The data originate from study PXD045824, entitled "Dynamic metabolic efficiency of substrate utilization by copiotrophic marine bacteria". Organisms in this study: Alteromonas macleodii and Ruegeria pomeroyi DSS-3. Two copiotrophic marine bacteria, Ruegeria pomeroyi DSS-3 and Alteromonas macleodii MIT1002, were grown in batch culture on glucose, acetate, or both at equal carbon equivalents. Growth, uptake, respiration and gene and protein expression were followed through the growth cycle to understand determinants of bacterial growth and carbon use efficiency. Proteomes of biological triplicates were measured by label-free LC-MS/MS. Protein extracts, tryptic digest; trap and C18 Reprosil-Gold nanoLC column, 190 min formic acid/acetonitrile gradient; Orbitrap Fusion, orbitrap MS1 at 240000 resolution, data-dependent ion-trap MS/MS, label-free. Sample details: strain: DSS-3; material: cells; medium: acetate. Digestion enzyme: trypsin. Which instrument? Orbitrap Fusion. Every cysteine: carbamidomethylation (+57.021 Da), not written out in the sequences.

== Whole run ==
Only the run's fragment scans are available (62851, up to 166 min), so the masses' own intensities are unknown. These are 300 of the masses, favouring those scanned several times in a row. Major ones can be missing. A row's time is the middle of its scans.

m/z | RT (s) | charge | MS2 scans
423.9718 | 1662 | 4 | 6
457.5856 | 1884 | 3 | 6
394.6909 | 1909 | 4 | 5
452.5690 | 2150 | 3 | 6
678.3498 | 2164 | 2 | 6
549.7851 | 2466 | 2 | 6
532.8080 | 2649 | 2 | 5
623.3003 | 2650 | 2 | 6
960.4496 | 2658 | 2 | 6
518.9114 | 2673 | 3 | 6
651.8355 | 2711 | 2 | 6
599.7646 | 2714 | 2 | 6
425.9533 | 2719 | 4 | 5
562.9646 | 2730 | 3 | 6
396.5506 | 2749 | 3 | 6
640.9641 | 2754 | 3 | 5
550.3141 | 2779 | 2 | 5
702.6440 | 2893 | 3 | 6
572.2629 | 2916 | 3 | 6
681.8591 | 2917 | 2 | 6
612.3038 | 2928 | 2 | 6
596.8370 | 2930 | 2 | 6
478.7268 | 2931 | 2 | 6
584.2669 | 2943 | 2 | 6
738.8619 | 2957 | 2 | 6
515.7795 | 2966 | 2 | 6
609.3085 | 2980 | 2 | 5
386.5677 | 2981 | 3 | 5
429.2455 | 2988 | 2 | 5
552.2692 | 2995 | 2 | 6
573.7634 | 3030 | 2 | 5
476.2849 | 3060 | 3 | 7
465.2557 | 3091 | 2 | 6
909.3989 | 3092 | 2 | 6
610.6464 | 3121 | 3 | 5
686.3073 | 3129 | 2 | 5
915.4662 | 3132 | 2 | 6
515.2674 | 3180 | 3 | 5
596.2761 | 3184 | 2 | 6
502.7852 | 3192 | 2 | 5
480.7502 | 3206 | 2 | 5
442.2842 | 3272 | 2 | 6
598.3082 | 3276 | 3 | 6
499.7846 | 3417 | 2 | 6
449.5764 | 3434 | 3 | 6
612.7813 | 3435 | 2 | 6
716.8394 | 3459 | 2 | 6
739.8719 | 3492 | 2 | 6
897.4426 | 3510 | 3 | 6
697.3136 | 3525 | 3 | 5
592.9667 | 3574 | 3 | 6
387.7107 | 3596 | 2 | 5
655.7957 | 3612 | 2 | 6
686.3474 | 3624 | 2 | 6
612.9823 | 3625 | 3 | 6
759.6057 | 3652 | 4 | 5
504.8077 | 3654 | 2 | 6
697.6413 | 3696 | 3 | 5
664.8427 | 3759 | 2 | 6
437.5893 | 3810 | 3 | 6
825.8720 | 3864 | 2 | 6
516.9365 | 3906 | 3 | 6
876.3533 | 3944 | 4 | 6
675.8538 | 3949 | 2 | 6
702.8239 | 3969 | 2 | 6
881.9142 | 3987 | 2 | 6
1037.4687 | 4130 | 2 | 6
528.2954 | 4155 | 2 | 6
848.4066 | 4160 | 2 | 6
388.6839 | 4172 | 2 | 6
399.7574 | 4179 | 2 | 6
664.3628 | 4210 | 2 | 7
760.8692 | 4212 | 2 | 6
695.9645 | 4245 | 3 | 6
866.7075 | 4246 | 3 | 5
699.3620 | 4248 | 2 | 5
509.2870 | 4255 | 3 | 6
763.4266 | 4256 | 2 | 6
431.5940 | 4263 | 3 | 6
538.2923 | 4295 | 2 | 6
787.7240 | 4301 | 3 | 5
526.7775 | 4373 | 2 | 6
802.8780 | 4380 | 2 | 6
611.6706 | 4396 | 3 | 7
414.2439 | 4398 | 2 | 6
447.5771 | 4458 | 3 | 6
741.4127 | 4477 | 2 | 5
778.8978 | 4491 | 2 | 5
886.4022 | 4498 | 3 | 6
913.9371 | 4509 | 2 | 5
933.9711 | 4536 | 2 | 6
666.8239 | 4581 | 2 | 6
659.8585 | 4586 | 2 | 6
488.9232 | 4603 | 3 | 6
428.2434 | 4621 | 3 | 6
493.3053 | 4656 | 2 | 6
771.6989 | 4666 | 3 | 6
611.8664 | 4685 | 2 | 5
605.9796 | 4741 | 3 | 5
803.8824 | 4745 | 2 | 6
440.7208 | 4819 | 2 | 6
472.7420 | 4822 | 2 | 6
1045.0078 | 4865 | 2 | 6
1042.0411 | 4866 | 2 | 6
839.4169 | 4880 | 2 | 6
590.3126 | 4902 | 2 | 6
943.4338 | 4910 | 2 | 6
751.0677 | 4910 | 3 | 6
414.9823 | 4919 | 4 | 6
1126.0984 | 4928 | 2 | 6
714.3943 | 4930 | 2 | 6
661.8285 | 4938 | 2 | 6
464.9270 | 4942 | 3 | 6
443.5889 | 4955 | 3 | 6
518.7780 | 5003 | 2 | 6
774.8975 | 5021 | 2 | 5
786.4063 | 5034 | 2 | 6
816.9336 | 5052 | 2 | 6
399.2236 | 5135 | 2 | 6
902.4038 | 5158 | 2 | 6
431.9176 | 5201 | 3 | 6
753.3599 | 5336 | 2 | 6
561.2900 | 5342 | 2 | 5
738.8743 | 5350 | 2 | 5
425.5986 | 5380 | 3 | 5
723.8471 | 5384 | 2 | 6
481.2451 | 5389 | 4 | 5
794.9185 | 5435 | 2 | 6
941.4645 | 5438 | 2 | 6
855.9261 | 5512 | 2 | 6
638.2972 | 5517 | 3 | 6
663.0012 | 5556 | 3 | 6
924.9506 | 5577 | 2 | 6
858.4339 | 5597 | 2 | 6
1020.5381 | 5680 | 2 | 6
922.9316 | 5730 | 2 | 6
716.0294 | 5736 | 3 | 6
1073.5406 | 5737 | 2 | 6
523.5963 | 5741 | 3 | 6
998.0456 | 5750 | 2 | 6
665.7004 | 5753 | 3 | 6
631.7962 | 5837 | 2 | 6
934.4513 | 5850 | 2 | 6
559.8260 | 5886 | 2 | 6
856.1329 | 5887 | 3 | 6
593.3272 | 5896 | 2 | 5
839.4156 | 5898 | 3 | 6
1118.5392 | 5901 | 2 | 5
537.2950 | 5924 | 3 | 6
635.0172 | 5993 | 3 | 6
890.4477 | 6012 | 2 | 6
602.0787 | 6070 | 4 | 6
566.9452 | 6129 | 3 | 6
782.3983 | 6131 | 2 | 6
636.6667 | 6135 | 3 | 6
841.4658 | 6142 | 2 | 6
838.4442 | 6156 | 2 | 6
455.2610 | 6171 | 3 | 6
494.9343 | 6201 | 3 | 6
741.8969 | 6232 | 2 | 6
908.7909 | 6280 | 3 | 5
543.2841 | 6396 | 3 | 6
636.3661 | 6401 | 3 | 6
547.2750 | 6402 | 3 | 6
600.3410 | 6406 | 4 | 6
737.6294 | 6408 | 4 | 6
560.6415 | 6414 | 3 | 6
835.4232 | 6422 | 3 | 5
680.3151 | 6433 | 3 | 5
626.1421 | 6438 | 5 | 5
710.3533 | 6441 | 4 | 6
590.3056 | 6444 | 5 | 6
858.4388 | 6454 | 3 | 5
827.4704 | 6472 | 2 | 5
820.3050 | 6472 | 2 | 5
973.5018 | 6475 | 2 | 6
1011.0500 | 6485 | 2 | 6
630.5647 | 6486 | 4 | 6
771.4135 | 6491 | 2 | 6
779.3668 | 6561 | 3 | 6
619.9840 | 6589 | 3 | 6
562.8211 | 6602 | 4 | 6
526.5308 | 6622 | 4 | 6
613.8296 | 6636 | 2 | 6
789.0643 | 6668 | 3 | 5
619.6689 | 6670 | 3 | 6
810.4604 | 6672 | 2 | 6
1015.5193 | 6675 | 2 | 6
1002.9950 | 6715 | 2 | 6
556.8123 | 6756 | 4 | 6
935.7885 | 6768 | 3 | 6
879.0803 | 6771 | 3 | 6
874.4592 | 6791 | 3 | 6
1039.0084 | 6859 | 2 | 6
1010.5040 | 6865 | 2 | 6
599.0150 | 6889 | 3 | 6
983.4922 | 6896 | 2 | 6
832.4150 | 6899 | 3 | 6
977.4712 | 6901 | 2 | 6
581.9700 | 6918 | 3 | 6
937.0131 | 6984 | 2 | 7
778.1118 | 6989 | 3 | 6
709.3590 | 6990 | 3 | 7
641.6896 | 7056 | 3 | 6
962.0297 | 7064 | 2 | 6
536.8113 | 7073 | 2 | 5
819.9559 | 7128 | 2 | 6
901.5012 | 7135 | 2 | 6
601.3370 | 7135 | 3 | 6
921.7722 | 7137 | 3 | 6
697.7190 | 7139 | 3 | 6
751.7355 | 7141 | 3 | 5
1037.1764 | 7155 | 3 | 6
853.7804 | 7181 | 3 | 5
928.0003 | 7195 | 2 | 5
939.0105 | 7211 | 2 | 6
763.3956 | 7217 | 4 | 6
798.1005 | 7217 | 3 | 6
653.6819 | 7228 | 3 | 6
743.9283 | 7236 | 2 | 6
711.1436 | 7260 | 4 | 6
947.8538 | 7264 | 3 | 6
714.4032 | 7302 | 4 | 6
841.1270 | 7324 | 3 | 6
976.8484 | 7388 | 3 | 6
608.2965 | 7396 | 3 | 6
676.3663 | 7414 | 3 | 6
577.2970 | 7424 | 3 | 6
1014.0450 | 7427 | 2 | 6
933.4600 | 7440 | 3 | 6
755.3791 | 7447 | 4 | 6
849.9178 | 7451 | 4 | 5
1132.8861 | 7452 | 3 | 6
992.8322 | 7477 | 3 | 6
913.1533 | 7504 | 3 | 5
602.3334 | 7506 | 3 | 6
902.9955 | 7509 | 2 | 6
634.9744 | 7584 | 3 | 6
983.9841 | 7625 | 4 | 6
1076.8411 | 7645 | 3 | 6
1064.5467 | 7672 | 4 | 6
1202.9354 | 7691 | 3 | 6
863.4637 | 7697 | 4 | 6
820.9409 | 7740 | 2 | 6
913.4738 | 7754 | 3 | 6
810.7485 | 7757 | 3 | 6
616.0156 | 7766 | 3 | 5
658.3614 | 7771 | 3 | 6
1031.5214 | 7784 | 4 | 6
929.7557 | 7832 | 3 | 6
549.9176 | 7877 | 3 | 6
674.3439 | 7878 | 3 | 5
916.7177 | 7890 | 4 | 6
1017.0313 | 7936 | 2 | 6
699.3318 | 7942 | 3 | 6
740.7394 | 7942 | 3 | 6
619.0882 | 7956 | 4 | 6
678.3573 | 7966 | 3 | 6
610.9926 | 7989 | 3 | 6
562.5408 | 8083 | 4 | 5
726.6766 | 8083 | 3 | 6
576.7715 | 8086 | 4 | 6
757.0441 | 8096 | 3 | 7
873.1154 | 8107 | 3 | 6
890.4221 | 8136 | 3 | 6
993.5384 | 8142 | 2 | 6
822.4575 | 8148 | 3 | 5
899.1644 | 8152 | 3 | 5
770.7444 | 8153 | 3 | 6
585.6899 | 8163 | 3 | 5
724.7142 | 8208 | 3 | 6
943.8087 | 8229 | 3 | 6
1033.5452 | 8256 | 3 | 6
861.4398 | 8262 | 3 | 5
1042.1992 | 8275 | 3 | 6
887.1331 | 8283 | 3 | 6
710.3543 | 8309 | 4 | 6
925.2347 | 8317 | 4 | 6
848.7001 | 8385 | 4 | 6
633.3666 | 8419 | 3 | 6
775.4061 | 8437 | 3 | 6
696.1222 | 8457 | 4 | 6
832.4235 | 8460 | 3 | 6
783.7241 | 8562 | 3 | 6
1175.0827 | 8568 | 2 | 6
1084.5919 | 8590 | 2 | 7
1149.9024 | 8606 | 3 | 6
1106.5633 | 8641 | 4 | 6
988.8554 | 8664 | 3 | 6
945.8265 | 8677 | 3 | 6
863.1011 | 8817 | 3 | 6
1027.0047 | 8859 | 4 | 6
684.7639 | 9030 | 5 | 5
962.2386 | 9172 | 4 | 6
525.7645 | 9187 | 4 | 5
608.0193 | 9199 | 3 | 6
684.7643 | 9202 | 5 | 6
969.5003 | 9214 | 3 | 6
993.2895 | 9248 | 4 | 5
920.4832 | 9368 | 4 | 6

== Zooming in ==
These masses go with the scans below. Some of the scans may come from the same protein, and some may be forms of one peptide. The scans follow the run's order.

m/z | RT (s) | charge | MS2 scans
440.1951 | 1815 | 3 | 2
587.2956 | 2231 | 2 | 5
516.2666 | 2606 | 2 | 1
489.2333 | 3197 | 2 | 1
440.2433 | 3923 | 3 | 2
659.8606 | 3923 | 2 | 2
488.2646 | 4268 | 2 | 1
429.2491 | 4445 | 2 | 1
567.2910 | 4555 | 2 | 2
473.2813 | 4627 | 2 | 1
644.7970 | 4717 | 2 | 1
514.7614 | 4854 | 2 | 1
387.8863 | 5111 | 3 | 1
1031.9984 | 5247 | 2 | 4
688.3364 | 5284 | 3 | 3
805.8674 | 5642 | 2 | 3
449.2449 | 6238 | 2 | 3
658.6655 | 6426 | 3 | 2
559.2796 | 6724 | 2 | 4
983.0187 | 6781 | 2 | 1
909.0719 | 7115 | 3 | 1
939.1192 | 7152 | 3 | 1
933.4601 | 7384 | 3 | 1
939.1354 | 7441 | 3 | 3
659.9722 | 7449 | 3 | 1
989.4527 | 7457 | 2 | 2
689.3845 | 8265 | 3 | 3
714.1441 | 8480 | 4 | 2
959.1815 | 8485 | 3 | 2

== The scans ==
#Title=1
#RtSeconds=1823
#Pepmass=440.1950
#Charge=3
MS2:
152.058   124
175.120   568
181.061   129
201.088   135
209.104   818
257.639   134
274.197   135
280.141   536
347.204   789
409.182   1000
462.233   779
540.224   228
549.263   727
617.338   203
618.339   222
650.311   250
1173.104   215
Best hit: AHAEMETSDTAR
Probability: 99%
From: Uncharacterized protein (SPO0951, Q5LUV1)
Annotated peaks:
y1	175.120
AE internal	201.088
b2	209.104
b3	280.141
y3	347.204
b4	409.182
y4	462.233
b5	540.224
y5	549.263
y6	650.311

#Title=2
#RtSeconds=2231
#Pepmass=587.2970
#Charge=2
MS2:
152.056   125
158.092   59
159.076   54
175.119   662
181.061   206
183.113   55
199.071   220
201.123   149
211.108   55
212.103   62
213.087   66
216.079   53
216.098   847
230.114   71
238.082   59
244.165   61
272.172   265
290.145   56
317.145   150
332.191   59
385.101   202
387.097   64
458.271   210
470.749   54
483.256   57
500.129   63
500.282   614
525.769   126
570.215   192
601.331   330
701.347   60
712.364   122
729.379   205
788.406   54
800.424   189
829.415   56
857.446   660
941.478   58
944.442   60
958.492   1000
Best hit: SQTGAQTPIDR
Probability: 70%
Other contenders: SQTGAQTPLDR [25%]
From: Uncharacterized protein (SPO0951, Q5LUV1)
Annotated peaks for the first candidate:
y1-NH3	158.092
TG internal	159.076
y1	175.119
b2-NH3	199.071
QT-H2O internal	212.103
b2	216.098
QT internal	230.114
y2	290.145
b3	317.145
y9-H2O^2	470.749
y4-NH3	483.256
y4	500.282
y5	601.331
y6-NH3	712.364
y7	800.424
y8	857.446
y9	958.492

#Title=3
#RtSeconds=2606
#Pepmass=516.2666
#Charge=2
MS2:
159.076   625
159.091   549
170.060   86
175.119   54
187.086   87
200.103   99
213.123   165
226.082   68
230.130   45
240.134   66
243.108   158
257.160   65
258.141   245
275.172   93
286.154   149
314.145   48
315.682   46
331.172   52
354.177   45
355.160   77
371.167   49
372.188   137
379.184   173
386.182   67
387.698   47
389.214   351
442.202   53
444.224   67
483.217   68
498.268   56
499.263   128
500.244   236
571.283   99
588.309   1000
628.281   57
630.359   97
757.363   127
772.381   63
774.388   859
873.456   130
Best hit: SAVWAQNQK
Probability: 99%
From: Oxidoreductase, FAD-binding protein (SPOA0208, Q5LL21)
Annotated peaks:
b2	159.076
imm. W	159.091
AQ internal	200.103
b3-H2O	240.134
QN internal	243.108
y2-H2O	257.160
y2	275.172
VW internal	286.154
AQN internal	314.145
QNQ internal	371.167
y3-NH3	372.188
y6-NH3^2	379.184
WAQ internal	386.182
y6^2	387.698
y3	389.214
AQNQ internal	442.202
b4	444.224
y4-H2O	499.263
y4-NH3	500.244
y5-NH3	571.283
y5	588.309
b7	757.363
y6	774.388
y7	873.456

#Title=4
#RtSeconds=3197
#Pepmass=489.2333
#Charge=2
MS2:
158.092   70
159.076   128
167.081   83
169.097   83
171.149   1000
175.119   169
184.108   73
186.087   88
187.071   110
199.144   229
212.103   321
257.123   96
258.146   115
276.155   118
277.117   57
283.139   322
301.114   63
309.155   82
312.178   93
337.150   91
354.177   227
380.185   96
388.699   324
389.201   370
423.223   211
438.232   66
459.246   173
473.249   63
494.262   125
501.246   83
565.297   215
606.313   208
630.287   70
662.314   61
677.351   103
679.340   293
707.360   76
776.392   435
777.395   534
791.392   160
Best hit: GENAFFHR
Probability: 99%
From: Oxidoreductase, FAD-binding protein (SPOA0208, Q5LL21)
Annotated peaks:
y1-NH3	158.092
a2	159.076
y1	175.119
b2	187.071
b3	301.114
y2	312.178
y3	459.246
y4	606.313
y5	677.351
y6	791.392
Apparently also in the isolation window: VVPNAAFEK (2+), giving b2 199.144, y2 276.155, y3 423.223, y4 494.262, y5 565.297, y6 679.340, y7 776.392

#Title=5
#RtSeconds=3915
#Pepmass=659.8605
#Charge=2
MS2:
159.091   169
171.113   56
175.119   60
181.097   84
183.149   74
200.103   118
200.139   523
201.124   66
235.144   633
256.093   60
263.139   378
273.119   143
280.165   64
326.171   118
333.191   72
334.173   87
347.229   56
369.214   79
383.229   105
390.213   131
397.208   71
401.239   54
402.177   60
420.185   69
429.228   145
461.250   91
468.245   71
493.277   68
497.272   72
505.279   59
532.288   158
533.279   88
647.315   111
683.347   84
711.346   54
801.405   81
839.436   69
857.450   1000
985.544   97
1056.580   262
Best hit: YVAKPIDAAGWK
Probability: 99%
From: Oxidoreductase, FAD-binding protein (SPOA0208, Q5LL21)
Annotated peaks:
imm. W	159.091
VA internal	171.113
AAG internal	200.103
AK internal	200.139
a2	235.144
b2	263.139
PID internal	326.171
y2	333.191
b3	334.173
y3	390.213
PIDA internal	397.208
y8^2	429.228
y4	461.250
PIDAA internal	468.245
y9^2	493.277
y5	532.288
y6	647.315
y8-H2O	839.436
y8	857.450
y9	985.544
y10	1056.580

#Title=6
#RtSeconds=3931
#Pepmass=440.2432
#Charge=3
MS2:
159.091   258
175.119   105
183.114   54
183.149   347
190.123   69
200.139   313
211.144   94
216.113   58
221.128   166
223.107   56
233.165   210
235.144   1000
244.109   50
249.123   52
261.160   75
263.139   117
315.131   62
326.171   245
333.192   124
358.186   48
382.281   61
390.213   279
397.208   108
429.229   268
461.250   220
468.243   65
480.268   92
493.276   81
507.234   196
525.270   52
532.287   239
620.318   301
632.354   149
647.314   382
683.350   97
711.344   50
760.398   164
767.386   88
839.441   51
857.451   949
The same neutral mass as scan 5, at another charge and at about the same time. The peaks in common include scan 5's y2, y3, y4, y5, y6, y8, y8^2 and y9^2.
Best hit: YVAKPIDAAGWK
Probability: 99%
From: Oxidoreductase, FAD-binding protein (SPOA0208, Q5LL21)
Annotated peaks:
imm. W	159.091
PI-CO internal	183.149
AK internal	200.139
PI internal	211.144
GW-CO internal	216.113
a2	235.144
GW internal	244.109
b2	263.139
DAAG internal	315.131
PID internal	326.171
y2	333.192
y3	390.213
PIDA internal	397.208
y8^2	429.229
y4	461.250
PIDAA internal	468.243
y9^2	493.276
PIDAAG internal	525.270
y5	532.287
y6	647.314
y7	760.398
y8-H2O	839.441
y8	857.451

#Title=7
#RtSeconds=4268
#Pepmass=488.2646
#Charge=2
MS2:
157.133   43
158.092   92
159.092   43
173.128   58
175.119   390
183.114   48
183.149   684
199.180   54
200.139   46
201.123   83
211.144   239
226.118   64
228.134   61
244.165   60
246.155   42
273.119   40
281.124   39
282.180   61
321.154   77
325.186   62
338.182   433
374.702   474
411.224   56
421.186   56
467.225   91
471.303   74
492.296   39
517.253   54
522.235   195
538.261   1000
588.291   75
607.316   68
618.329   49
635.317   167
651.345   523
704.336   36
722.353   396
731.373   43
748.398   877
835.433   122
Best hit: GGLPIAEYR
Probability: 99%
From: ATPase (SPO2113, Q5LRL2)
Annotated peaks:
y1-NH3	158.092
y1	175.119
LP-CO internal	183.149
a3	200.139
LP internal	211.144
b3	228.134
PIA internal	282.180
y2-NH3	321.154
b4	325.186
y2	338.182
y6^2	374.702
PIAE internal	411.224
y3	467.225
y4	538.261
y5	651.345
y6-NH3	731.373
y6	748.398
Apparently also in the isolation window: AALSLTMDR (2+), giving y3 421.186, y4 522.235, y5 635.317, y6 722.353, y7 835.433

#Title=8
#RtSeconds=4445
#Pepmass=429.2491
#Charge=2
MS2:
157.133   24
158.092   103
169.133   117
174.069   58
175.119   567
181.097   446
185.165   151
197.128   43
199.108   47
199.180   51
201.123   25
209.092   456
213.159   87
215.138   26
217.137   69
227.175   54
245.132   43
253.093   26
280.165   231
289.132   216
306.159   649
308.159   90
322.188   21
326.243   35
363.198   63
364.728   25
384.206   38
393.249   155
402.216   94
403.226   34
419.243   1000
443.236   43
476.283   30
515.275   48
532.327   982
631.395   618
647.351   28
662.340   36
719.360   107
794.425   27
Best hit: EPVLLMR
Probability: 99%
From: Oxidoreductase, FAD-binding protein (SPOA0208, Q5LL21)
Annotated peaks:
y1-NH3	158.092
PV-CO internal	169.133
y1	175.119
VL-CO internal	185.165
PV internal	197.128
a2	199.108
LL-CO internal	199.180
b2-H2O	209.092
VL internal	213.159
LM-CO internal	217.137
LL internal	227.175
LM internal	245.132
y2-NH3	289.132
y2	306.159
b3-H2O	308.159
VLL internal	326.243
y6^2	364.728
y3-NH3	402.216
y3	419.243
y4	532.327
y5	631.395

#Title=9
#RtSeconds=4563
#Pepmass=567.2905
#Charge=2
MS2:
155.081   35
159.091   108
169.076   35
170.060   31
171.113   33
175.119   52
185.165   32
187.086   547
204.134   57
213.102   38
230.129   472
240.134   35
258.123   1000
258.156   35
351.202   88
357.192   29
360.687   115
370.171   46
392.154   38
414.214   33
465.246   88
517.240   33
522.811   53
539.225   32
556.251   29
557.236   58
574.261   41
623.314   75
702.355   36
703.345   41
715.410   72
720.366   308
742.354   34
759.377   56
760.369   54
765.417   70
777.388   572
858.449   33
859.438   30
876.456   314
Best hit: AWVGPGTNFGK
Probability: 99%
From: Oxidoreductase, FAD-binding protein (SPOA0208, Q5LL21)
Annotated peaks:
GP internal	155.081
imm. W	159.091
y2	204.134
a2	230.129
b2	258.123
y3	351.202
b3	357.192
y7^2	360.687
PGTN internal	370.171
b4	414.214
y4	465.246
PGTNF internal	517.240
PGTNFG internal	574.261
y6	623.314
y7-H2O	702.355
y7-NH3	703.345
y7	720.366
y8-H2O	759.377
y8-NH3	760.369
y8	777.388
y9-H2O	858.449
y9-NH3	859.438
y9	876.456

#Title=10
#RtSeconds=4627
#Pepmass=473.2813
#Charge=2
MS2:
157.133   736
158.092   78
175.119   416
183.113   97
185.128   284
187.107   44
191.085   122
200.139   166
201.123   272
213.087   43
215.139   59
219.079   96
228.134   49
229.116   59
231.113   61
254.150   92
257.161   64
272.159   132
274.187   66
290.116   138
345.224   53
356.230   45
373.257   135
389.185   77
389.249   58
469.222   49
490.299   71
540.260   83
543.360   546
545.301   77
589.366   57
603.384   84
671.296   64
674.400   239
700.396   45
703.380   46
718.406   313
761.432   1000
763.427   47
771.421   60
Best hit: ALSMAVVVR
Probability: 99%
From: Oxidoreductase, FAD-binding protein (SPOA0208, Q5LL21)
Annotated peaks:
a2	157.133
y1-NH3	158.092
y1	175.119
LS-H2O internal	183.113
b2	185.128
SM-CO internal	191.085
LS internal	201.123
SM internal	219.079
b3-H2O	254.150
y2-NH3	257.161
b3	272.159
y2	274.187
SMA internal	290.116
y3-NH3	356.230
y3	373.257
SMAV internal	389.185
y5	543.360
y6	674.400
y7	761.432

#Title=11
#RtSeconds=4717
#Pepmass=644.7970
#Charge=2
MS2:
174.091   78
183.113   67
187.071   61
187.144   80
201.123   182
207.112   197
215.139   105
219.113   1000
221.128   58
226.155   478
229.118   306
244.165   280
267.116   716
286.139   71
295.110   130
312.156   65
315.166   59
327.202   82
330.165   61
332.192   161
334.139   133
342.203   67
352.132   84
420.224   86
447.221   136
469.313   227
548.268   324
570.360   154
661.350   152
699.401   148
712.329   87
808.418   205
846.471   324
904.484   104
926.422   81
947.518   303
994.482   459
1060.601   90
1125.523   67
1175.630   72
Best hit: YMGEFITDNAK
Probability: 99%
From: ATPase (SPO2113, Q5LRL2)
Annotated peaks:
y2-NH3	201.123
a2	267.116
b2	295.110
ITD-H2O internal	312.156
y3-NH3	315.166
ITD internal	330.165
y3	332.192
GEF internal	334.139
b3	352.132
y4	447.221
y5	548.268
y6	661.350
y7	808.418
y9	994.482
y10	1125.523

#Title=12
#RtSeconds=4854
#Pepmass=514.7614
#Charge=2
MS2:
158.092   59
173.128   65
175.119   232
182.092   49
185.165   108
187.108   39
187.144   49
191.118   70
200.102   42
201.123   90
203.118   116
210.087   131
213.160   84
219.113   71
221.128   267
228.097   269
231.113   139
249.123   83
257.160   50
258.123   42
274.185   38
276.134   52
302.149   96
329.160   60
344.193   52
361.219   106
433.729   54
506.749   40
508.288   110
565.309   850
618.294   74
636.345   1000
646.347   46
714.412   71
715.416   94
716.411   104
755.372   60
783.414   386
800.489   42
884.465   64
Best hit: GSTFAGFSVR
Probability: 99%
From: Oxidoreductase, FAD-binding protein (SPOA0208, Q5LL21)
Annotated peaks:
y1-NH3	158.092
y1	175.119
SV internal	187.108
FA-CO internal	191.118
FA internal	219.113
TF-CO internal	221.128
b3-H2O	228.097
TF-H2O internal	231.113
TF internal	249.123
y2-NH3	257.160
y2	274.185
FAG internal	276.134
y3-NH3	344.193
y3	361.219
y8-H2O^2	433.729
y4	508.288
y5	565.309
y6	636.345
y7	783.414
y8	884.465

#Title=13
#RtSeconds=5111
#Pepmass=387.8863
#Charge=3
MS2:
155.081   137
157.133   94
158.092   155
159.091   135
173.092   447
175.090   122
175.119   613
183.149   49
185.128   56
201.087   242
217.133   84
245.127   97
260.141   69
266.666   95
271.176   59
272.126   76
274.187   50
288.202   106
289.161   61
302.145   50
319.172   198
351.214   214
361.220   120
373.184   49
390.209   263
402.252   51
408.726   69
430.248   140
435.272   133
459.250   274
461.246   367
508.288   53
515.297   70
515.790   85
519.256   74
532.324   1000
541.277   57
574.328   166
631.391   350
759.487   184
Best hit: AEAMKVPFLR
Probability: 99%
From: ATPase (SPO2113, Q5LRL2)
Annotated peaks:
y1-NH3	158.092
a2	173.092
y1	175.119
b2	201.087
PF-CO internal	217.133
PF internal	245.127
MK internal	260.141
y4^2	266.666
y2-NH3	271.176
b3	272.126
y2	288.202
AMKV internal	430.248
y3	435.272
y4-NH3	515.297
y4	532.324
y5	631.391
y6	759.487
Apparently also in the isolation window: SGLNFALAAGSR (3+), giving y3 319.172, y4 390.209, y5 461.246, b5 519.256, y6 574.328

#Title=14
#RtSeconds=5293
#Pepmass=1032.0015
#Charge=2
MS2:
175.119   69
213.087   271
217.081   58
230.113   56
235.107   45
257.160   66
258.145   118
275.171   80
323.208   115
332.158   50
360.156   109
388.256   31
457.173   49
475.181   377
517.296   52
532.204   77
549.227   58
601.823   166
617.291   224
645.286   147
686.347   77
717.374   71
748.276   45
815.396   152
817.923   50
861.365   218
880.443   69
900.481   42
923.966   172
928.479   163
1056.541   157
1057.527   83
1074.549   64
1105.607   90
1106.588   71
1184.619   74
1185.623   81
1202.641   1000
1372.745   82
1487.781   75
Best hit: TDPDFDGLPPKYAEELQK
Probability: 99%
From: Oxidoreductase, FAD-binding protein (SPOA0208, Q5LL21)
Annotated peaks:
DP internal	213.087
b2	217.081
YA internal	235.107
y2-H2O	257.160
y2-NH3	258.145
y2	275.171
PPK internal	323.208
PDF internal	360.156
y3	388.256
DPDF internal	475.181
y4	517.296
PDFDG internal	532.204
y10^2	601.823
PDFDGL internal	645.286
PPKYAE internal	686.347
y6	717.374
b7	748.276
y14^2	817.923
b8	861.365
y7	880.443
y16^2	923.966
y10-H2O	1184.619
y10-NH3	1185.623
y10	1202.641
y12	1372.745
y13	1487.781

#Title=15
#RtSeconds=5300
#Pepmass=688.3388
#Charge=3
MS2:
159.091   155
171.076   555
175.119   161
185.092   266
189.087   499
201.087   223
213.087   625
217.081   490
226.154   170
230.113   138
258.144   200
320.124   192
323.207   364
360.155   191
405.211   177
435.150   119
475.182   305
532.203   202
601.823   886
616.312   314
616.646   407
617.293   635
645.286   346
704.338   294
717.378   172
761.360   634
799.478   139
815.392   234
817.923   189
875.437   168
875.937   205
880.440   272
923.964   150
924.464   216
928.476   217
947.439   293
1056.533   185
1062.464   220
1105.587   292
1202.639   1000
The same neutral mass as scan 14, at another charge and at about the same time. Shared peaks include that scan's b2, y6, y7, y10, y10^2, y14^2 and y16^2.
Best hit: TDPDFDGLPPKYAEELQK
Probability: 90%
From: Oxidoreductase, FAD-binding protein (SPOA0208, Q5LL21)
Annotated peaks:
a2	189.087
b2	217.081
y2-NH3	258.144
FDG internal	320.124
PPK internal	323.207
PDF internal	360.155
DFDG internal	435.150
DPDF internal	475.182
PDFDG internal	532.203
y10^2	601.823
y16^3	616.312
y16^3 13C	616.646
PDFDGL internal	645.286
y6	717.378
y14^2	817.923
y15^2	875.437
y15^2 13C	875.937
y7	880.440
y16^2	923.964
y16^2 13C	924.464
y9	1105.587
y10	1202.639

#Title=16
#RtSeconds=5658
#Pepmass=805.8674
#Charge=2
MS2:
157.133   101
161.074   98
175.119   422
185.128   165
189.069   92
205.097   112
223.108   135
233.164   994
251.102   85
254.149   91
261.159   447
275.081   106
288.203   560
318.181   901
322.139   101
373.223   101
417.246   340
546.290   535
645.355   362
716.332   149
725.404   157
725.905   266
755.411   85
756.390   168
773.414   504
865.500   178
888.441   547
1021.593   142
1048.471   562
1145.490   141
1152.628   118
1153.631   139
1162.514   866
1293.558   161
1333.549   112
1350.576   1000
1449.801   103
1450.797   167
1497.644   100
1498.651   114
Best hit: IFGMNCDQVEEIR
Probability: 99%
From: Oxidoreductase, FAD-binding protein (SPOA0208, Q5LL21)
Annotated peaks:
GM-CO internal	161.074
y1	175.119
GM internal	189.069
FG internal	205.097
a2	233.164
b2	261.159
NC internal	275.081
y2	288.203
b3	318.181
y3	417.246
y4	546.290
y5	645.355
y6-H2O	755.411
y6-NH3	756.390
y6	773.414
y7	888.441
y8	1048.471
y9-NH3	1145.490
y9	1162.514
y10	1293.558
y11-NH3	1333.549
y11	1350.576
y12	1497.644
y12 13C	1498.651
Apparently also in the isolation window: IASYATAGLDPSIMGVGPIHASRK (3+), giving b2 185.128, y8 865.500, y10 1021.593, y11 1152.628, y14 1449.801

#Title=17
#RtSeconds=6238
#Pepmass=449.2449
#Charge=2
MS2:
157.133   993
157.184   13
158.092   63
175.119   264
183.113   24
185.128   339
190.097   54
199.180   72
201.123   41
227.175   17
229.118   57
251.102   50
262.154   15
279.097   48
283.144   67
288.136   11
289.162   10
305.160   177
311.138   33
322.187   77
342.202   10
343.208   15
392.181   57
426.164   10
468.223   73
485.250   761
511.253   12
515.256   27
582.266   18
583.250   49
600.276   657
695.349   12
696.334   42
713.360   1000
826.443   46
Best hit: ALLDYFR
Probability: 99%
From: Oxidoreductase, FAD-binding protein (SPOA0208, Q5LL21)
Annotated peaks:
a2	157.133
y1-NH3	158.092
y1	175.119
b2	185.128
LL-CO internal	199.180
LD-CO internal	201.123
LL internal	227.175
LD internal	229.118
DY-CO internal	251.102
DY internal	279.097
YF-CO internal	283.144
y2-NH3	305.160
YF internal	311.138
y2	322.187
LLD internal	342.202
LDY internal	392.181
DYF internal	426.164
y3-NH3	468.223
y3	485.250
y4-H2O	582.266
y4-NH3	583.250
y4	600.276
y5-H2O	695.349
y5-NH3	696.334
y5	713.360
y6	826.443

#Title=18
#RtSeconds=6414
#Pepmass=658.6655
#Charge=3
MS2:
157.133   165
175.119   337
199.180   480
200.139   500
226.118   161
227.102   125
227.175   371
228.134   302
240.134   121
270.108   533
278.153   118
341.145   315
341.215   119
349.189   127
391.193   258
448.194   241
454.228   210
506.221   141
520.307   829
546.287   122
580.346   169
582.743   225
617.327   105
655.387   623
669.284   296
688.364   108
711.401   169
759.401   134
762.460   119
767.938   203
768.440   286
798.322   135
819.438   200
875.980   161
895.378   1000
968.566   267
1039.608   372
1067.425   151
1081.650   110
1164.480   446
Best hit: NILGTVVLPGDPEYDTDR
Probability: 99%
From: Oxidoreductase, FAD-binding protein (SPOA0208, Q5LL21)
Annotated peaks:
y1	175.119
a2	200.139
b2	228.134
PGD internal	270.108
b3	341.215
y3	391.193
y7^2	448.194
y4	506.221
b6-H2O	580.346
y10^2	582.743
y5	669.284
y6	798.322
y7	895.378
y9	1067.425
y10	1164.480

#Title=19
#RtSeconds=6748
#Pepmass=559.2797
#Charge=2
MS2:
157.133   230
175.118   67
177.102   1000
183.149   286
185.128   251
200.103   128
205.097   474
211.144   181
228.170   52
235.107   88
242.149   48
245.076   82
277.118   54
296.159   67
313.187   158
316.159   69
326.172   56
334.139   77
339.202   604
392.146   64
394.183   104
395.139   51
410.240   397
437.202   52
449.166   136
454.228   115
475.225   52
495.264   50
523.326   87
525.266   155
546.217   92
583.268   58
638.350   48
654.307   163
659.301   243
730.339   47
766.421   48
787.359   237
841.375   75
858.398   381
Best hit: GFEDPIQAIAG
Probability: 99%
From: Oxidoreductase, FAD-binding protein (SPOA0208, Q5LL21)
Annotated peaks:
AI-CO internal	157.133
a2	177.102
PI-CO internal	183.149
AI internal	185.128
QA internal	200.103
b2	205.097
PI internal	211.144
y3-H2O	242.149
ED internal	245.076
FE internal	277.118
y4-H2O	313.187
DPI internal	326.172
b3	334.139
PIQ internal	339.202
FED internal	392.146
PIQA internal	410.240
b4	449.166
DPIQ internal	454.228
PIQAI internal	523.326
b5	546.217
b6	659.301
b7	787.359
b8-NH3	841.375
b8	858.398

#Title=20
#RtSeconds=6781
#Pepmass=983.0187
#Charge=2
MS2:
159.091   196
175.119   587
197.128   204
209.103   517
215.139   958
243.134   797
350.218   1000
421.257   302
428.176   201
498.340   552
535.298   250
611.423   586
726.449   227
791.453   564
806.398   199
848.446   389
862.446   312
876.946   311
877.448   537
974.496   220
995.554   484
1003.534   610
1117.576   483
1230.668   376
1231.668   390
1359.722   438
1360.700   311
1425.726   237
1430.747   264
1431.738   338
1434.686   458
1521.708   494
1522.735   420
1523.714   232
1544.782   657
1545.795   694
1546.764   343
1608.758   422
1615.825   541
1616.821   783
Best hit: IVHANAELNPDLFWAVR
Probability: 99%
From: Oxidoreductase, FAD-binding protein (SPOA0208, Q5LL21)
Annotated peaks:
imm. W	159.091
y1	175.119
HA internal	209.103
b3	350.218
b4	421.257
b5	535.298
y6	791.453
b8	848.446
y15^2	876.946
y15^2 13C	877.448
p-NH3^2	974.496
y8	1003.534
y9	1117.576
y10	1230.668
y10 13C	1231.668
y11	1359.722
y12	1430.747
y12 13C	1431.738
y13	1544.782
y13 13C	1545.795
y14	1615.825
y14 13C	1616.821
Apparently also in the isolation window: ELLSSYDYPGDDIPIIR (2+), giving b2 243.134, y4 498.340, y5 611.423, y6 726.449, y9 995.554

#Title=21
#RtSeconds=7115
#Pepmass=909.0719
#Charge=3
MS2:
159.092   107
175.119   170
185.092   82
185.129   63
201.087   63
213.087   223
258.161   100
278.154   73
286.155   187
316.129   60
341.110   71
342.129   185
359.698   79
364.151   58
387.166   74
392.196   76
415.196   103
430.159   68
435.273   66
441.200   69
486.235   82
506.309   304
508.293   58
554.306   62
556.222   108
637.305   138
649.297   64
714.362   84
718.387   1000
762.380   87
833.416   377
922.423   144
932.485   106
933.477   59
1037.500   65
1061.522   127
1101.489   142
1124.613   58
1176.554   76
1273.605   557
Best hit: VWEAYLAENDCTPDEVDPDAFIR
Probability: 99%
From: ATPase (SPO2113, Q5LRL2)
Annotated peaks:
imm. W	159.092
y1	175.119
PD-CO internal	185.092
LA internal	185.129
EA internal	201.087
PD internal	213.087
a2	258.161
b2	286.155
WE internal	316.129
PDE internal	342.129
y6^2	359.698
EAY internal	364.151
WEA internal	387.166
b3	415.196
AEND internal	430.159
y3	435.273
PDEV internal	441.200
b4	486.235
y4	506.309
PDEVD internal	556.222
y11^2	637.305
b5	649.297
y6	718.387
b6	762.380
b7	833.416
y8	932.485
y9	1061.522
y10	1176.554
y11	1273.605

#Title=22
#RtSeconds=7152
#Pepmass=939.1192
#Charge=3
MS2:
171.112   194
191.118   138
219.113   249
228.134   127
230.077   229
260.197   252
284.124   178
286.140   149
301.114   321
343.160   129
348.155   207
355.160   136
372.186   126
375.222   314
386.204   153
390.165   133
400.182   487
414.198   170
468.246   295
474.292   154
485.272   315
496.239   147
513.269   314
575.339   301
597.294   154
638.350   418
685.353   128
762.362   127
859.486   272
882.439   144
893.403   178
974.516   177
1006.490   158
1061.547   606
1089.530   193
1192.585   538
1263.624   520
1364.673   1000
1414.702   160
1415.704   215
Best hit: ILLSEPYEVPEFPADMTPM(+15.99)PPPEAK as its M+1 isotope
Probability: 45%
Other contenders: VM(+15.99)GSNGELLNVFVQEVRDYCNSLR [10%]; other [45%]
From: Oxidoreductase, FAD-binding protein (SPOA0208, Q5LL21), if the peptide is right
Annotated peaks for the first candidate:
y6	638.350
y8	882.439

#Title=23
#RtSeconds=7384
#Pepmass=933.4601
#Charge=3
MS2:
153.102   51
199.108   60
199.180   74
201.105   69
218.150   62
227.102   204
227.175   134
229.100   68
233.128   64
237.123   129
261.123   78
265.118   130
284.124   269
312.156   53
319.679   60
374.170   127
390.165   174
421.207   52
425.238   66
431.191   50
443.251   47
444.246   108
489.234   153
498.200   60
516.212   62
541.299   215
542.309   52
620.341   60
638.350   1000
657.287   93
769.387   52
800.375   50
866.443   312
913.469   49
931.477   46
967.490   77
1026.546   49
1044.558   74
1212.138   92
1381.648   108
Best hit: ILLSEPYEVPEFPADMTPMPPPEAK
Probability: 90%
From: Oxidoreductase, FAD-binding protein (SPOA0208, Q5LL21)
Annotated peaks:
TP internal	199.108
a2	199.180
PM-CO internal	201.105
y2	218.150
EP internal	227.102
b2	227.175
PM internal	229.100
PY-CO internal	233.128
PY internal	261.123
PAD internal	284.124
y6^2	319.679
PEF internal	374.170
EPY internal	390.165
PPPE internal	421.207
FPAD internal	431.191
LLSE internal	443.251
y4	444.246
PYEV internal	489.234
PADMT internal	516.212
y5	541.299
y6-H2O	620.341
y6	638.350
PEFPAD internal	657.287
y7	769.387
y8	866.443
y9	967.490
b9-H2O	1026.546
b9	1044.558
y13	1381.648

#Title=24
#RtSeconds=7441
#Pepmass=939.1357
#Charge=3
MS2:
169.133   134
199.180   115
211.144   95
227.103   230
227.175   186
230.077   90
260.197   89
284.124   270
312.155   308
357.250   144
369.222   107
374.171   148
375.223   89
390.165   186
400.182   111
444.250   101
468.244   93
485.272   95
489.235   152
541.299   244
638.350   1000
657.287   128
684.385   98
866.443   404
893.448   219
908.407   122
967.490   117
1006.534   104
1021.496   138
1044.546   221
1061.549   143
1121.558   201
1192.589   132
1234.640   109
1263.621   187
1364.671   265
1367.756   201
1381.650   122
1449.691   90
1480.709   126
Best hit: ILLSEPYEVPEFPADM(+15.99)TPMPPPEAK as its M+1 isotope
Probability: 90%
From: Oxidoreductase, FAD-binding protein (SPOA0208, Q5LL21)
Annotated peaks:
a2	199.180
b2	227.175
PAD internal	284.124
PEF internal	374.171
EPY internal	390.165
PYEV internal	489.235
y5	541.299
y6	638.350
PEFPAD internal	657.287
y8	866.443
y9	967.490
y14-CH4SO	1480.709

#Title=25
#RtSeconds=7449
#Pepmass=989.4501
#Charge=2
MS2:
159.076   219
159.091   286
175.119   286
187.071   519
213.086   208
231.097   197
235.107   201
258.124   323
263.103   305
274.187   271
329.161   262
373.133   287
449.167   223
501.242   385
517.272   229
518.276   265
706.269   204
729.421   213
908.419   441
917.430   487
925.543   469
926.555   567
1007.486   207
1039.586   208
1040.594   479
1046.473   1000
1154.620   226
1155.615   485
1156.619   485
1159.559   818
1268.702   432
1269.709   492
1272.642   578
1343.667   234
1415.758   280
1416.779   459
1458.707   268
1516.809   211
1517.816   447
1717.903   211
Best hit: DAADFDALIESSLENRPD
Probability: 99%
From: ATPase (SPO2113, Q5LRL2)
Annotated peaks:
a2	159.076
b2	187.071
y2-H2O	213.086
y2	231.097
b4	373.133
ADFD internal	449.167
y4	501.242
b7	706.269
y8	917.430
y9	1046.473
y10	1159.559
y11	1272.642
y12	1343.667
y13	1458.707

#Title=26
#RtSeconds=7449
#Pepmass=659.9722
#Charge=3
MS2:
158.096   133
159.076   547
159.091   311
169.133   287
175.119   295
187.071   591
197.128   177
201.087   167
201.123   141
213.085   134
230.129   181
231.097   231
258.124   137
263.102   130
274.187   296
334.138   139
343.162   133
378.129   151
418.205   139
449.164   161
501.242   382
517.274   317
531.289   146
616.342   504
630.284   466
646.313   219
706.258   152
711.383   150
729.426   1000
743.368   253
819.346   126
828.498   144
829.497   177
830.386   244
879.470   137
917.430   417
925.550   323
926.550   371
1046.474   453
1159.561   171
The same neutral mass as scan 25, at another charge and at about the same time. Shared peaks include that scan's b2, y2, y4, y8, y9 and y10.
Best hit: DAADFDALIESSLENRPD
Probability: 99%
From: ATPase (SPO2113, Q5LRL2)
Annotated peaks:
a2	159.076
b2	187.071
y2-H2O	213.085
y2	231.097
ADF internal	334.138
DFD internal	378.129
ADFD internal	449.164
y4	501.242
y5	630.284
y6	743.368
b8	819.346
y8	917.430
y9	1046.474
y10	1159.561

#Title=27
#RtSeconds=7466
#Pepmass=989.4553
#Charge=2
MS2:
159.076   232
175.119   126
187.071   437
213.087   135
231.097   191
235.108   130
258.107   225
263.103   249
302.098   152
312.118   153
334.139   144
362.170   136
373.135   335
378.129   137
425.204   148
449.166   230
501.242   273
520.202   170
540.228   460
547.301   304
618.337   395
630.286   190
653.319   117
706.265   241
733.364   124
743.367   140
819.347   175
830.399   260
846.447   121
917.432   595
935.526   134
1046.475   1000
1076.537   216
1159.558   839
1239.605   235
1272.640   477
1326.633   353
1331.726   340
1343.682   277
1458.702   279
The same neutral mass as scan 26, at another charge and at about the same time. Recurring here: scan 26's b8, y2, y4, y5, y6, y8, y9 and y10.
Best hit: DAADFDALIESSLENRPD
Probability: 99%
From: ATPase (SPO2113, Q5LRL2)
Annotated peaks:
a2	159.076
b2	187.071
y2-H2O	213.087
y2	231.097
DF-CO internal	235.108
b3	258.107
DF internal	263.103
ADF internal	334.139
b4	373.135
DFD internal	378.129
ADFD internal	449.166
y4	501.242
b5	520.202
y5	630.286
b7	706.265
y6	743.367
b8	819.347
y7	830.399
y8	917.432
y9	1046.475
y10	1159.558
y11	1272.640
y12	1343.682
y13	1458.702

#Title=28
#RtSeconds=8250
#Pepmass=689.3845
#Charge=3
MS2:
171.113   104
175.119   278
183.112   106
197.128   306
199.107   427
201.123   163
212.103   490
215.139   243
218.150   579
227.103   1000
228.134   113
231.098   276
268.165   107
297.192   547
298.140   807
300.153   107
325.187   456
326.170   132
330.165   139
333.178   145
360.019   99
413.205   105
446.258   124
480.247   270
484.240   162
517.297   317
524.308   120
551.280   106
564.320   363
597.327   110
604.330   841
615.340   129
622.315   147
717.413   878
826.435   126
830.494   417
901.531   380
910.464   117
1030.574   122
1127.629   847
Best hit: ITEVTAPGGLPEALLSALDAK
Probability: 99%
From: Uncharacterized protein (SPO0951, Q5LUV1)
Annotated peaks:
GL internal	171.113
b2-H2O	197.128
PE-CO internal	199.107
y2-NH3	201.123
PGG internal	212.103
b2	215.139
y2	218.150
PE internal	227.103
GGL internal	228.134
TE internal	231.098
GLP internal	268.165
PEA internal	298.140
ALD internal	300.153
PGGL internal	325.187
b3-H2O	326.170
TEV internal	330.165
y3	333.178
y4	446.258
y5	517.297
PEALL internal	524.308
PGGLPE internal	551.280
y11^2	564.320
b6-H2O	597.327
y6	604.330
b6	615.340
y7	717.413
b9	826.435
y8	830.494
y9	901.531
y10	1030.574
y11	1127.629

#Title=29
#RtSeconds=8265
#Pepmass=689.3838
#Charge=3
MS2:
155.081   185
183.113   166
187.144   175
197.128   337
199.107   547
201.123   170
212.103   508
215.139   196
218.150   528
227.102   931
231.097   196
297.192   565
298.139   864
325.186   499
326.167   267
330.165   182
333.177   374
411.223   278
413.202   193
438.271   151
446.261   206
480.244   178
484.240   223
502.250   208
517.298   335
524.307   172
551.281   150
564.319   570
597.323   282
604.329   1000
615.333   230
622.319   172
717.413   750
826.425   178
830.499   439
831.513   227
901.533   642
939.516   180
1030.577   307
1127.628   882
The same precursor as scan 28 and at about the same time. The peaks in common include that scan's y5, y6, y7, y8, y9, y10, y11 and y11^2.
Best hit: ITEVTAPGGLPEALLSALDAK
Probability: 99%
From: Uncharacterized protein (SPO0951, Q5LUV1)
Annotated peaks:
PG internal	155.081
a2	187.144
b2-H2O	197.128
PE-CO internal	199.107
y2-NH3	201.123
PGG internal	212.103
b2	215.139
y2	218.150
PE internal	227.102
TE internal	231.097
PEA internal	298.139
PGGL internal	325.186
b3-H2O	326.167
TEV internal	330.165
y3	333.177
LPEA internal	411.223
y4	446.261
y5	517.298
PEALL internal	524.307
PGGLPE internal	551.281
y11^2	564.319
b6-H2O	597.323
y6	604.329
b6	615.333
y7	717.413
b9	826.425
y8	830.499
y9	901.533
b10	939.516
y10	1030.577
y11	1127.628

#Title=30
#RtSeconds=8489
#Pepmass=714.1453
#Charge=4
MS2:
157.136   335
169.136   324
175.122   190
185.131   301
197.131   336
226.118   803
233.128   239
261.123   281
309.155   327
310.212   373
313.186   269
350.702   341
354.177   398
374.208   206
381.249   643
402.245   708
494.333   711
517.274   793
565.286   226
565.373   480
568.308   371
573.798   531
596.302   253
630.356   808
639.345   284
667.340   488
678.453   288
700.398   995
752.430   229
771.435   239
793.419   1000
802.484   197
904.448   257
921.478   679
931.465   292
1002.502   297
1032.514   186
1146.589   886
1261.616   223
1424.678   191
Best hit: LAPVLALPGATLQAIYDPQQYIDLNR
Probability: 50%
Other contenders: LAPVLALPGATLQALYDPQQYIDLNR [50%]
From: Oxidoreductase, FAD-binding protein (SPOA0208, Q5LL21)
Annotated peaks for the first candidate:
a2	157.136
y1	175.122
PQ internal	226.118
PVL internal	310.212
LQA internal	313.186
PQQ internal	354.177
b4	381.249
y3	402.245
b5	494.333
y4	517.274
y9-NH3^2	565.286
b6	565.373
PGATLQ internal	568.308
y9^2	573.798
y5	630.356
b7	678.453
y6	793.419
y7-NH3	904.448
y7	921.478
y8-NH3	1032.514
y9	1146.589
y10	1261.616
y11	1424.678
Apparently also in the isolation window: AVPADGLAAAIEAEVTPYLACAPGAVASAK (4+), giving y8 700.398, y9 771.435, y10 931.465, y11 1002.502

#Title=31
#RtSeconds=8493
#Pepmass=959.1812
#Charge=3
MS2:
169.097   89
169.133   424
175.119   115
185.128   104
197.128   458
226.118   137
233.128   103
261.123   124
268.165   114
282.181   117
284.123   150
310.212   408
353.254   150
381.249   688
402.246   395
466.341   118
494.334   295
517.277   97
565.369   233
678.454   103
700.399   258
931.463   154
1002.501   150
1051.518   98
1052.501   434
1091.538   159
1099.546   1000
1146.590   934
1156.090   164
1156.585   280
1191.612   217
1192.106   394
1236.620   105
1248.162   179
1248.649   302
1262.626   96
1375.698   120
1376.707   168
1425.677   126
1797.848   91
Best hit: LAPVLALPGATLQAIYDPQQYIDLNR with a sodium ion in place of a proton (+21.982 Da); the site is not settled
Probability: 25%
Other contenders: LAPVLALPGATLQALYDPQQYIDLNR, carrying a sodium ion in place of a proton (+21.982 Da) at an undetermined site [15%]; other [60%]
From: Oxidoreductase, FAD-binding protein (SPOA0208, Q5LL21), if the peptide is right
Annotated peaks for the first candidate:
AP internal	169.097
PV-CO internal	169.133
y1	175.119
b2	185.128
PV internal	197.128
PQ internal	226.118
APV internal	268.165
b3	282.181
PVL internal	310.212
a4	353.254
b4	381.249
y3	402.246
a5	466.341
b5	494.334
y4	517.277
b6	565.369
b7	678.454
y19^2	1099.546
y9	1146.590
y20^2	1156.090
y20^2 13C	1156.585
y21^2	1191.612
y21^2 13C	1192.106

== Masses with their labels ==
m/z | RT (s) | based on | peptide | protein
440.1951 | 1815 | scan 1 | AHAEMETSDTAR | Uncharacterized protein (Q5LUV1)
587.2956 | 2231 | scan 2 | SQTGAQTPIDR (I or L uncertain) | Uncharacterized protein (Q5LUV1)
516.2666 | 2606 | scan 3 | SAVWAQNQK | Oxidoreductase, FAD-binding protein (Q5LL21)
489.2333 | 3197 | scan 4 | GENAFFHR | Oxidoreductase, FAD-binding protein (Q5LL21)
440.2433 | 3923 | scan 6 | YVAKPIDAAGWK | Oxidoreductase, FAD-binding protein (Q5LL21)
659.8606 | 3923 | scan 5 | YVAKPIDAAGWK | Oxidoreductase, FAD-binding protein (Q5LL21)
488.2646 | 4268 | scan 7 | GGLPIAEYR | ATPase (Q5LRL2)
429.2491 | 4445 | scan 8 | EPVLLMR | Oxidoreductase, FAD-binding protein (Q5LL21)
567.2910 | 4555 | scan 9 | AWVGPGTNFGK | Oxidoreductase, FAD-binding protein (Q5LL21)
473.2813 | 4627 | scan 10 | ALSMAVVVR | Oxidoreductase, FAD-binding protein (Q5LL21)
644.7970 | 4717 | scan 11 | YMGEFITDNAK | ATPase (Q5LRL2)
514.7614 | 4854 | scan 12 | GSTFAGFSVR | Oxidoreductase, FAD-binding protein (Q5LL21)
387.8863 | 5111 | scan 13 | AEAMKVPFLR | ATPase (Q5LRL2)
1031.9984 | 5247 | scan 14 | TDPDFDGLPPKYAEELQK | Oxidoreductase, FAD-binding protein (Q5LL21)
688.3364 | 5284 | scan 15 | TDPDFDGLPPKYAEELQK | Oxidoreductase, FAD-binding protein (Q5LL21)
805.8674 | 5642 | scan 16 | IFGMNCDQVEEIR | Oxidoreductase, FAD-binding protein (Q5LL21)
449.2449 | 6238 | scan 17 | ALLDYFR | Oxidoreductase, FAD-binding protein (Q5LL21)
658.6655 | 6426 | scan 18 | NILGTVVLPGDPEYDTDR | Oxidoreductase, FAD-binding protein (Q5LL21)
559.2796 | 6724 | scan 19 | GFEDPIQAIAG | Oxidoreductase, FAD-binding protein (Q5LL21)
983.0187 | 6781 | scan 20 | IVHANAELNPDLFWAVR | Oxidoreductase, FAD-binding protein (Q5LL21)
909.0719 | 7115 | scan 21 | VWEAYLAENDCTPDEVDPDAFIR | ATPase (Q5LRL2)
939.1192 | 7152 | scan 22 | ILLSEPYEVPEFPADMTPM(+15.99)PPPEAK as its M+1 isotope (only a guess) | Oxidoreductase, FAD-binding protein (Q5LL21), if the peptide is right
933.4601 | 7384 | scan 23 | ILLSEPYEVPEFPADMTPMPPPEAK | Oxidoreductase, FAD-binding protein (Q5LL21)
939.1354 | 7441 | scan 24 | ILLSEPYEVPEFPADM(+15.99)TPMPPPEAK as its M+1 isotope | Oxidoreductase, FAD-binding protein (Q5LL21)
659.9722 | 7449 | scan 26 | DAADFDALIESSLENRPD | ATPase (Q5LRL2)
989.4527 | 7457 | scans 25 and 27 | DAADFDALIESSLENRPD | ATPase (Q5LRL2)
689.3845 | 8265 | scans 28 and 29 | ITEVTAPGGLPEALLSALDAK | Uncharacterized protein (Q5LUV1)
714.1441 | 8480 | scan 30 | LAPVLALPGATLQAIYDPQQYIDLNR (I or L uncertain) | Oxidoreductase, FAD-binding protein (Q5LL21)
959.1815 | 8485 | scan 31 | LAPVLALPGATLQAIYDPQQYIDLNR, carrying a sodium ion in place of a proton (+21.982 Da) at an undetermined site (only a guess) | Oxidoreductase, FAD-binding protein (Q5LL21), if the peptide is right

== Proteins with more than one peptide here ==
- Scans 1, 2, 28 and 29: 3 peptides of Uncharacterized protein (SPO0951, Q5LUV1). These scans cover residues 2-24 and 136-156 of its 262 residues.
- Scans 3, 4, 5, 6, 8, 9, 10, 12, 14, 15, 16, 17, 18, 19, 20, 23, 24 and 30: 15 peptides of Oxidoreductase, FAD-binding protein (SPOA0208, Q5LL21). These scans cover residues 15-59, 91-99, 133-143, 180-192, 200-216, 236-245, 294-300, 314-364, 368-386, 410-417 and 518-528 of its 528 residues. Scans 22 and 31 may belong here too.
- Scans 7, 11, 13, 21, 25, 26 and 27: 5 peptides of ATPase (SPO2113, Q5LRL2). These scans cover residues 72-92, 127-135, 233-255 and 290-307 of its 307 residues.